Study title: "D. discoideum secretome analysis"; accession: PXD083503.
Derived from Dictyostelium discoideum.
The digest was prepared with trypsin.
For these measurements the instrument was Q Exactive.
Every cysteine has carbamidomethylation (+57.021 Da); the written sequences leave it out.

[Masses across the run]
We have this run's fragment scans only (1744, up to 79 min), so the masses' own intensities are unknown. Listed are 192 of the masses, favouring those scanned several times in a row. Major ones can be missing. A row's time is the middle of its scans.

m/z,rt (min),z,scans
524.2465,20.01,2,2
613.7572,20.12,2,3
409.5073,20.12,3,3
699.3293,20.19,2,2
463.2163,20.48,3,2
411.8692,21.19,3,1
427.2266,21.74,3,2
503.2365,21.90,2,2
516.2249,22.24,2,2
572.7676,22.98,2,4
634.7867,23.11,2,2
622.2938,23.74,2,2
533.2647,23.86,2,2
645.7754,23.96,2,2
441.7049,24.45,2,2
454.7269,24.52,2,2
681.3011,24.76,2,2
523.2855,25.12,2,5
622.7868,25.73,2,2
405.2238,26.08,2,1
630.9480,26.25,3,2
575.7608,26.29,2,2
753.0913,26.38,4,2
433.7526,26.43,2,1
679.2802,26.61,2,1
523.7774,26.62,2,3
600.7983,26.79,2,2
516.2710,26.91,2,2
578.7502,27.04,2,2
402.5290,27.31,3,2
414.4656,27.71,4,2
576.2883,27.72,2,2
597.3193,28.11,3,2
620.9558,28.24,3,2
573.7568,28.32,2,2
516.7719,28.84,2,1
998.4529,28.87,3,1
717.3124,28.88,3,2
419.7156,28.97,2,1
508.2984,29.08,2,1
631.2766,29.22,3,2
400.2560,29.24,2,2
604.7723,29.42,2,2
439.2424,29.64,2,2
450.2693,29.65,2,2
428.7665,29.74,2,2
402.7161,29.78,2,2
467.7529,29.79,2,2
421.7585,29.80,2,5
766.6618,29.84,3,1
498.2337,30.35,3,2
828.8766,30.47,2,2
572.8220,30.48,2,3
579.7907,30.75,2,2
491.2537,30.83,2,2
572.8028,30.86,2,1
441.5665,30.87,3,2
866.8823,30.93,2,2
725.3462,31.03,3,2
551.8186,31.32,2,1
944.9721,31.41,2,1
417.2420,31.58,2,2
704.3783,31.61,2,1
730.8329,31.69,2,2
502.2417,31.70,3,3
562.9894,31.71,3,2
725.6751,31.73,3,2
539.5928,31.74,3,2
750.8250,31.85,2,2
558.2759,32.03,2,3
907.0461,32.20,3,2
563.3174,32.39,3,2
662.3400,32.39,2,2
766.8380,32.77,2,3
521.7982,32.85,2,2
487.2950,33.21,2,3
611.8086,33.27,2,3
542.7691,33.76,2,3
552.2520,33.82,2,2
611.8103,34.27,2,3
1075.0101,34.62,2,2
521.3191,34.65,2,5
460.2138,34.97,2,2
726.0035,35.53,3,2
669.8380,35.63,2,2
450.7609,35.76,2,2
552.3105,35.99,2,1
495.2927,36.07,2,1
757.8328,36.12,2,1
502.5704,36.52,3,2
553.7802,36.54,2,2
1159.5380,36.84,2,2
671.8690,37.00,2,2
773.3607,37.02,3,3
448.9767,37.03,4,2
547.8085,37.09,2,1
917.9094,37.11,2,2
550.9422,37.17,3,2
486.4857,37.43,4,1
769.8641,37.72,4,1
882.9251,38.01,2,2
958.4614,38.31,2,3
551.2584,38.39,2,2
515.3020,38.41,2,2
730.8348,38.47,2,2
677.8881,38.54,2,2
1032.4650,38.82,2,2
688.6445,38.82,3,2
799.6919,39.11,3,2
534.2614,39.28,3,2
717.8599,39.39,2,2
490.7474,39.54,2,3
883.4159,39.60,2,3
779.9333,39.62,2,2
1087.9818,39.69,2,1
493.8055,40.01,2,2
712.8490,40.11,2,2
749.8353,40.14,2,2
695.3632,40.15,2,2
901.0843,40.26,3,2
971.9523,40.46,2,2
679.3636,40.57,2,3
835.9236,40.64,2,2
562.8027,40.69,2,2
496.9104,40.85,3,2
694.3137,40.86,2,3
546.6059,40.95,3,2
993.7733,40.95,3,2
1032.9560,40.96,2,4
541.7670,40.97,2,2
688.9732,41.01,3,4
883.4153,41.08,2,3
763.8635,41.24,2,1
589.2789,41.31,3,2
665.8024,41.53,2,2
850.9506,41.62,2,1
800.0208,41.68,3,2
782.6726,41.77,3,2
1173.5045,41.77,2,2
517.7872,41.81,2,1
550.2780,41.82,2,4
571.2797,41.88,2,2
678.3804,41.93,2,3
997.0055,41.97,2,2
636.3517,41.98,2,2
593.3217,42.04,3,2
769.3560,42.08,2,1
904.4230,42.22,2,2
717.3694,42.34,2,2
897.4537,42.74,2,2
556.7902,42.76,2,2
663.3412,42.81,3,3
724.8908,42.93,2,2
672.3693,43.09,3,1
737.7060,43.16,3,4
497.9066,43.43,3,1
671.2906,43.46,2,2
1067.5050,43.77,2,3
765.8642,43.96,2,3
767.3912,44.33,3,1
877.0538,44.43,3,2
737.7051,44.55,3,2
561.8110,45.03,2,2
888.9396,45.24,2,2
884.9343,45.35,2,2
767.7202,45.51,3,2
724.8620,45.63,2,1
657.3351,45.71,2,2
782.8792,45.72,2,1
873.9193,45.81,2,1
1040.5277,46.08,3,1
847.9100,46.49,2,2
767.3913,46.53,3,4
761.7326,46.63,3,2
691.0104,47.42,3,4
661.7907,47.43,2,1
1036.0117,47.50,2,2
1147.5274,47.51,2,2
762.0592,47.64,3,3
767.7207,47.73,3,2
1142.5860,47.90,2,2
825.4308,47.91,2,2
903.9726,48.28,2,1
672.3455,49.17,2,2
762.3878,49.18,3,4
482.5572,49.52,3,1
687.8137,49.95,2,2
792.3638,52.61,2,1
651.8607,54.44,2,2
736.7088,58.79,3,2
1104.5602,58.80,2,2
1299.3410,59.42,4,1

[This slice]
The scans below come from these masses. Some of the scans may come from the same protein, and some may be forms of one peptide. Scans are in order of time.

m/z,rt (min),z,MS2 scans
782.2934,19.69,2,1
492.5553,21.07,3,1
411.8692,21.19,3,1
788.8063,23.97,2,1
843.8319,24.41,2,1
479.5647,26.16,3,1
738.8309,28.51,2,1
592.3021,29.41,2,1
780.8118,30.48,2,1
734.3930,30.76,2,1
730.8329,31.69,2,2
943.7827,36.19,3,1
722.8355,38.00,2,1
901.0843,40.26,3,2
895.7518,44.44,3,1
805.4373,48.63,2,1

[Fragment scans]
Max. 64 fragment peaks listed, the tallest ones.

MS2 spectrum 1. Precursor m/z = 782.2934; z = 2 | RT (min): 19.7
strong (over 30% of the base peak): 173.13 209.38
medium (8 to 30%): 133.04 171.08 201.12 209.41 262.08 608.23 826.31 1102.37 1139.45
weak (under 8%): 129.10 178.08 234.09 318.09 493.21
Ranking:
1. SICTEM(+15.99)AM(+15.99)DGCEK - probable, 90%
Protein: Protein P80 (p80, Q7YXD4)
Fragment annotation:
y1-H2O	129.10
imm C(cam)	133.04
a2	173.13
b2	201.12
y4	493.21
y5	608.23
y7	826.31
y9	1102.37

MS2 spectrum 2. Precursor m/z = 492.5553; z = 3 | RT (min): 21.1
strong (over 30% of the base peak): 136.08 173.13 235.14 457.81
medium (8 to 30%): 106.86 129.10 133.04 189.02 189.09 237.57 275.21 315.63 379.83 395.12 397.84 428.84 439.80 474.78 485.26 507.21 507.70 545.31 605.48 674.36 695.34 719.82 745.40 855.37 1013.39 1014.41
Ranking:
1. YVSICTDSCDKK - possible, 50%
2. anything else - possible, 50%
Protein: Protein psiL (psiL, Q86HT1), if the peptide is right
Fragment annotation:
y1-H2O	129.10
imm C(cam)	133.04
imm Y	136.08
a2	235.14
y2	275.21
y8²⁺	507.21
y8	1013.39

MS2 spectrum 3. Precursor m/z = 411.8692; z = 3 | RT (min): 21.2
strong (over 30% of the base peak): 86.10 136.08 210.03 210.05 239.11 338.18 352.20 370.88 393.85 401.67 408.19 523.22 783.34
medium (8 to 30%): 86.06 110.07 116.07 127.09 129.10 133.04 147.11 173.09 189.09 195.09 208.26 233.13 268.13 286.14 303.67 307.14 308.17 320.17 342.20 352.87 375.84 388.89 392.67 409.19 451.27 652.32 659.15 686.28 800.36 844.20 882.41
Ranking:
1. ITHVPYDTCK - confident, 99%
Protein: Protein psiL (psiL, Q86HT1)
Fragment annotation:
imm L/I	86.10
imm H	110.07
y1-H2O	129.10
imm C(cam)	133.04
imm Y	136.08
y1	147.11
y2	307.14
int(THV-H2O)	320.17
int(THV)	338.18
b3	352.20
y3	408.19
b4	451.27
y4	523.22
y5	686.28
y6	783.34
y7	882.41

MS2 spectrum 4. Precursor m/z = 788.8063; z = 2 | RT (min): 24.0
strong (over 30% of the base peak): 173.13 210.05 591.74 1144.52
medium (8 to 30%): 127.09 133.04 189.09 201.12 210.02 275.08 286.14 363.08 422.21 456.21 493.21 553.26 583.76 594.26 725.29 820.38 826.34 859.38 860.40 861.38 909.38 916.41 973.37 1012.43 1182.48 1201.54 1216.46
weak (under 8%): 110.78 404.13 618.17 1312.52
Ranking:
1. SICNEM(+15.99)TMTGCEK - confident, 99%
Protein: Protein P80 (p80, Q7YXD4)
Fragment annotation:
imm C(cam)	133.04
a2	173.13
b2	201.12
y4	493.21
y5	594.26
y6	725.29
y7	826.34
y8-CH4SO	909.38
y8	973.37
y10	1216.46

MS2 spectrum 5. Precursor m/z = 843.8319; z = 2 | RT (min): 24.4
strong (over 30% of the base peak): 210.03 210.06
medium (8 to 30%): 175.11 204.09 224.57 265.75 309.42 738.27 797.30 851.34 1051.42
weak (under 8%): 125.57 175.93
Ranking:
1. TTSDCAAELDDNSCK - possible, 60%
2. anything else - possible, 40%
Protein: Protein psiL (psiL, Q86HT1), if the peptide is right
Fragment annotation:
a2	175.11
y6	738.27
y7	851.34
y9	1051.42

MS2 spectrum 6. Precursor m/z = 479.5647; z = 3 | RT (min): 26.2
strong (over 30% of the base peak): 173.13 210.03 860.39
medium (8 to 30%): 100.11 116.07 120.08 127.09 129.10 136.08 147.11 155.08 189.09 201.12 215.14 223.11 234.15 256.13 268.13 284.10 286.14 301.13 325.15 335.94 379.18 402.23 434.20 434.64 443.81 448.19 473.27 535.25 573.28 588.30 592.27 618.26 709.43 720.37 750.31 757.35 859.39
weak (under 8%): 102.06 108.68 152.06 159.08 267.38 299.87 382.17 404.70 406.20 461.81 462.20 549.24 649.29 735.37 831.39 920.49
Ranking:
1. YHFTSNVDAPASK - confident, 99%
Protein: Protein psiL (psiL, Q86HT1)
Fragment annotation:
imm F	120.08
y1-H2O	129.10
imm Y	136.08
y1	147.11
y2	234.15
int(PAS)	256.13
y6-NH3²⁺	286.14
b2	301.13
y4	402.23
b3	448.19
y5	473.27
b4	549.24
y6	588.30
b5-H2O	618.26
b6	750.31
b7-H2O	831.39

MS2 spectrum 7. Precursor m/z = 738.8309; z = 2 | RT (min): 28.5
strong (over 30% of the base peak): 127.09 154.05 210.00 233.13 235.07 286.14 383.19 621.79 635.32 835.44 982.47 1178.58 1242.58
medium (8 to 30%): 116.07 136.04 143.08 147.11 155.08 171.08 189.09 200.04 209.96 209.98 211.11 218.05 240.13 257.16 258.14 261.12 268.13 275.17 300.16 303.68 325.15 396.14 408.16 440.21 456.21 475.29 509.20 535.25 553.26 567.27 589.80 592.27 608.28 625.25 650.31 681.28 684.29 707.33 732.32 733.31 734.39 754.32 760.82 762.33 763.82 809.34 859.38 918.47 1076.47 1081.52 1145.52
Ranking:
1. SM(+15.99)PYM(+15.99)TVCSIQK - confident, 99%
Protein: Protein P80 (p80, Q7YXD4)
Fragment annotation:
y1	147.11
b2-CH4SO	171.08
b2	235.07
y2-H2O	257.16
y2-NH3	258.14
b3-CH4SO	268.13
y2	275.17
int(M(+15.99)PY)	408.16
y4	475.29
int(PYM(+15.99)T)	509.20
y10-CH4SO²⁺	589.80
y10²⁺	621.79
y5	635.32
y6	734.39
y7	835.44
y8-CH4SO	918.47
y8	982.47
y9	1145.52
y10-CH4SO	1178.58
y10	1242.58

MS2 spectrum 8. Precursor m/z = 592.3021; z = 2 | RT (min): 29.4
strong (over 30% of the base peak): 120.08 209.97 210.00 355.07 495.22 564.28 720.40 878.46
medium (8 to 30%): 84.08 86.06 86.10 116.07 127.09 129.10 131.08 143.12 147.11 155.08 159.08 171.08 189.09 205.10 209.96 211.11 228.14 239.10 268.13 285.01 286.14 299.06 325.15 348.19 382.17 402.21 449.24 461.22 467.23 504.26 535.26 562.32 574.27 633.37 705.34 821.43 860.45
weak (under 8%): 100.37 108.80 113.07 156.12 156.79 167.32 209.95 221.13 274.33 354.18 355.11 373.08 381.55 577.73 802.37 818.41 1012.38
Ranking:
1. GTFGTSALTNSK - confident, 99%
Protein: Uncharacterized transmembrane protein DDB_G0282061 (DDB_G0282061, Q54T09)
Fragment annotation:
imm K-NH3	84.08
imm L/I	86.10
imm F	120.08
y1-H2O	129.10
a2	131.08
y1	147.11
b2	159.08
y3	348.19
y8-H2O²⁺	402.21
y4	449.24
y10-H2O²⁺	504.26
y5	562.32
y6	633.37
y7	720.40
b9-H2O	818.41
y8	821.43
y9-H2O	860.45
y9	878.46

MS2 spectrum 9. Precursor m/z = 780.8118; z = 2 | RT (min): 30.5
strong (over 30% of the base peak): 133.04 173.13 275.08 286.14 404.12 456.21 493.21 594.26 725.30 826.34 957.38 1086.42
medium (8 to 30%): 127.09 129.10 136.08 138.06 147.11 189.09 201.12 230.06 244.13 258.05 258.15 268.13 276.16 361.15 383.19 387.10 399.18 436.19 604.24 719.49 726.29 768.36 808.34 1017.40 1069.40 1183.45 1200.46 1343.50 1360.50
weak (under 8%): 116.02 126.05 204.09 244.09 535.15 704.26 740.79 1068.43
Relative to scan 4, the neutral mass is about 15.99 Da lighter. The peaks in common include scan 4's b2, y4, y5, y6 and y7. Shifted by that mass: that scan's y8 to 957.38, y10 to 1200.46.
Ranking:
1. SICNEMTMTGCEK - confident, 99%
Protein: Protein P80 (p80, Q7YXD4)
Fragment annotation:
y1-H2O	129.10
imm C(cam)	133.04
y1	147.11
a2	173.13
b2	201.12
int(NE)	244.09
y2-H2O	258.15
int(CN)	275.08
y2	276.16
b3	361.15
int(CNE)	404.12
y3	436.19
y4	493.21
y5	594.26
b5	604.24
y6	725.30
y7	826.34
y8	957.38
b9	1068.43
y9-NH3	1069.40
y9	1086.42
y10-NH3	1183.45
y10	1200.46
y11	1360.50

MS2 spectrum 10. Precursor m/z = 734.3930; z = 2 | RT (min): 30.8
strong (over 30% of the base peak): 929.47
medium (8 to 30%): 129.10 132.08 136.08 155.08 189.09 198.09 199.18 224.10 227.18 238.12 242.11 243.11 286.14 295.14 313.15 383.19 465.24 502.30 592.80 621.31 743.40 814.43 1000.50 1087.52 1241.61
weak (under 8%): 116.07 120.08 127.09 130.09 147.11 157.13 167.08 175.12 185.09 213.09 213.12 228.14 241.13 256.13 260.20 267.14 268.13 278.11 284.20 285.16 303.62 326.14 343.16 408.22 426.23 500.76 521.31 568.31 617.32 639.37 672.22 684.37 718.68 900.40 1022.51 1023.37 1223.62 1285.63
Ranking:
1. LLGPSAPNTDGGQLK - confident, 99%
Protein: Uncharacterized transmembrane protein DDB_G0282061 (DDB_G0282061, Q54T09)
Fragment annotation:
int(GP-CO)	127.09
y1-H2O	129.10
y1-NH3	130.09
y1	147.11
int(GP)	155.08
int(PS-H2O)	167.08
int(PS)	185.09
a2	199.18
int(GPS-H2O)	224.10
b2	227.18
int(PSA-H2O)	238.12
int(GPS)	242.11
int(GGQ)	243.11
int(PSA)	256.13
y2	260.20
b3	284.20
int(PNT-H2O)	295.14
int(PNT)	313.15
y9²⁺	465.24
y10²⁺	500.76
y5	502.30
b6-H2O	521.31
y12²⁺	592.80
y6	617.32
y13²⁺	621.31
y9	929.47
y10	1000.50
y11	1087.52
y13	1241.61

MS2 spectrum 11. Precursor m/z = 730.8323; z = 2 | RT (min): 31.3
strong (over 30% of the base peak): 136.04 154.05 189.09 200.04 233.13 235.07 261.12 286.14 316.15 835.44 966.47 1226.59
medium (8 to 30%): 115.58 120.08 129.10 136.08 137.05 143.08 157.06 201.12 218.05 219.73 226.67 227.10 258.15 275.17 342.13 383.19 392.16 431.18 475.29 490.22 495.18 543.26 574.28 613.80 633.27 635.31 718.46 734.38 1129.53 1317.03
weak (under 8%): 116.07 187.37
Compared with scan 7, this peptide measures about 16.00 Da lighter. Shared peaks include scan 7's b2, y2, y4, y5, y6 and y7. Shifted by that mass, divided by the ion's charge: scan 7's y8 to 966.47, y9 to 1129.53, y10 to 1226.59, y10²⁺ to 613.80.
Ranking:
1. SM(+15.99)PYMTVCSIQK - confident, 99%
Protein: Protein P80 (p80, Q7YXD4)
Fragment annotation:
y1-H2O	129.10
imm Y	136.08
b2	235.07
y2-NH3	258.15
y2	275.17
int(PYM)	392.16
y4	475.29
b4	495.18
y10²⁺	613.80
y5	635.31
y6	734.38
y7	835.44
y8	966.47
y9	1129.53
y10	1226.59

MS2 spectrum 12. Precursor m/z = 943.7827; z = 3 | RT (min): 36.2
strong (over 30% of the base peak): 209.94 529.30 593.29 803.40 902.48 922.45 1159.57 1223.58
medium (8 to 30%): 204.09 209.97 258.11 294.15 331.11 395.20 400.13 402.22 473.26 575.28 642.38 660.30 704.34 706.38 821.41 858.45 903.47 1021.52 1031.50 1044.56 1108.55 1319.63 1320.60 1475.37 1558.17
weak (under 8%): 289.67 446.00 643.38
Ranking:
1. KLCASGSVVEQCSTVDSVTDLPTTM(+15.99)K - confident, 99%
Protein: Protein P80 (p80, Q7YXD4)
Fragment annotation:
int(EQ)	258.11
y2	294.15
y3	395.20
b3	402.22
b4	473.26
y5-CH4SO	529.30
y5-H2O	575.28
y5	593.29
y6-CH4SO	642.38
b12²⁺	660.30
b7	704.34
y6	706.38
b8	803.40
y7	821.41
y8-CH4SO	858.45
b9	902.48
y8	922.45
y9	1021.52
b10	1031.50
y10	1108.55
b11	1159.57
y11	1223.58
b12	1319.63

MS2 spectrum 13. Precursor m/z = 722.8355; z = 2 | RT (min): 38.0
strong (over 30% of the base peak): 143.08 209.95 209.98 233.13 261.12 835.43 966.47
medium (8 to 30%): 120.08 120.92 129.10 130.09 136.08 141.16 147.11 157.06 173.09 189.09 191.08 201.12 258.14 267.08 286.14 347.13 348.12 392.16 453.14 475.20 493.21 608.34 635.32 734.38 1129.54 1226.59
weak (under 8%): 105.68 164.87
Compared with scan 11, this peptide measures about 15.99 Da lighter. The peaks in common include that scan's y5, y6, y7, y8, y9 and y10.
Ranking:
1. SMPYMTVCSIQK - confident, 99%
Protein: Protein P80 (p80, Q7YXD4)
Fragment annotation:
y1-H2O	129.10
y1-NH3	130.09
imm Y	136.08
y1	147.11
a2	191.08
y2-NH3	258.14
int(MPY)	392.16
y5	635.32
y6	734.38
y7	835.43
y8	966.47
y9	1129.54
y10	1226.59

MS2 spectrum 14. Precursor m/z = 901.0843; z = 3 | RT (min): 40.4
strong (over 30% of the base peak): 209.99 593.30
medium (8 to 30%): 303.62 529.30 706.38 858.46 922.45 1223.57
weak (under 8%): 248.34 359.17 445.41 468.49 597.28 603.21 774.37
Compared with scan 12, the neutral mass is about 128.10 Da lighter. Shared peaks include scan 12's y5, y6, y8 and y11. Shifted by that mass: scan 12's b9 to 774.37 (b8 here).
Ranking:
1. LCASGSVVEQCSTVDSVTDLPTTM(+15.99)K - possible, 60%
2. anything else - possible, 40%
Protein: Protein P80 (p80, Q7YXD4), if the peptide is right
Fragment annotation:
y5	593.30
y6	706.38
b8	774.37
y8	922.45
y11	1223.57

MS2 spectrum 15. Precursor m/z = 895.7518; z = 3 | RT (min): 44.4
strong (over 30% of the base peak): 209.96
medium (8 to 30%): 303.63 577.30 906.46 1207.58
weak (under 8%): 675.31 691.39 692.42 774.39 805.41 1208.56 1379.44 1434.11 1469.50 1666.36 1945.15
Ranking:
1. LCASGSVVEQCSTVDSVTDLPTTMK - probable, 90%
Protein: Protein P80 (p80, Q7YXD4)
Fragment annotation:
y5	577.30
b7	675.31
b8	774.39
y7	805.41
y8	906.46
y11	1207.58

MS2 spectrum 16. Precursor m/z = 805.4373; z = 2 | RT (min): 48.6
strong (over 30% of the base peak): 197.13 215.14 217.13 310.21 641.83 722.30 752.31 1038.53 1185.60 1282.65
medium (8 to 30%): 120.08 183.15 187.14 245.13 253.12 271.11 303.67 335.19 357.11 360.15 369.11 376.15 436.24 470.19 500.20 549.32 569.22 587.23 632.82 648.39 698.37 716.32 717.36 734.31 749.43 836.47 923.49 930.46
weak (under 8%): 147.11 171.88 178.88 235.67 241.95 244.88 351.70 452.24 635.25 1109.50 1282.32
Ranking:
1. LTLPFDSSTVLTSTK - confident, 99%
Protein: Uncharacterized transmembrane protein DDB_G0282061 (DDB_G0282061, Q54T09)
Fragment annotation:
imm F	120.08
y1	147.11
a2	187.14
b2-H2O	197.13
b2	215.14
int(PF-CO)	217.13
int(PF)	245.13
b3-H2O	310.21
y3	335.19
int(PFD)	360.15
y4	436.24
y5	549.32
y12-H2O²⁺	632.82
y12²⁺	641.83
y6	648.39
y13²⁺	698.37
y7	749.43
y8	836.47
y9	923.49
y10	1038.53
y11	1185.60
y12	1282.65

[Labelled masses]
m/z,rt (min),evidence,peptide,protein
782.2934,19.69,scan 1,SICTEM(+15.99)AM(+15.99)DGCEK,p80
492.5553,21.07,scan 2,YVSICTDSCDKK (only a guess),"psiL, if the peptide is right"
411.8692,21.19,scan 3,ITHVPYDTCK,psiL
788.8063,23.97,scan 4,SICNEM(+15.99)TMTGCEK,p80
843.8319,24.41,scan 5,TTSDCAAELDDNSCK (uncertain),"psiL, if the peptide is right"
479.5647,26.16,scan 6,YHFTSNVDAPASK,psiL
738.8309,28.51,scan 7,SM(+15.99)PYM(+15.99)TVCSIQK,p80
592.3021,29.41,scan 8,GTFGTSALTNSK,DDB_G0282061
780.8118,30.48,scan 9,SICNEMTMTGCEK,p80
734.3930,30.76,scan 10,LLGPSAPNTDGGQLK,DDB_G0282061
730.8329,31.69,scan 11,SM(+15.99)PYMTVCSIQK,p80
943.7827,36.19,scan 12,KLCASGSVVEQCSTVDSVTDLPTTM(+15.99)K,p80
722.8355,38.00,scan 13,SMPYMTVCSIQK,p80
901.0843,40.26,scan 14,LCASGSVVEQCSTVDSVTDLPTTM(+15.99)K (uncertain),"p80, if the peptide is right"
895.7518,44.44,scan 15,LCASGSVVEQCSTVDSVTDLPTTMK,p80
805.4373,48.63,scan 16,LTLPFDSSTVLTSTK,DDB_G0282061

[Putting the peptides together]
- Scans 1, 4, 7, 9, 11, 12, 13 and 15: 5 peptides of Protein P80 (p80, Q7YXD4). These scans cover residues 103-128, 135-147, 236-247 and 316-328 of its 530 residues. Scan 14 may belong here too.
- Scans 3 and 6: 2 peptides of Protein psiL (psiL, Q86HT1). These scans cover residues 98-110 and 491-500 of its 730 residues. Scans 2 and 5 may belong here too.
- Scans 8, 10 and 16: 3 peptides of Uncharacterized transmembrane protein DDB_G0282061 (DDB_G0282061, Q54T09). These scans cover residues 35-46 and 86-115 of its 301 residues.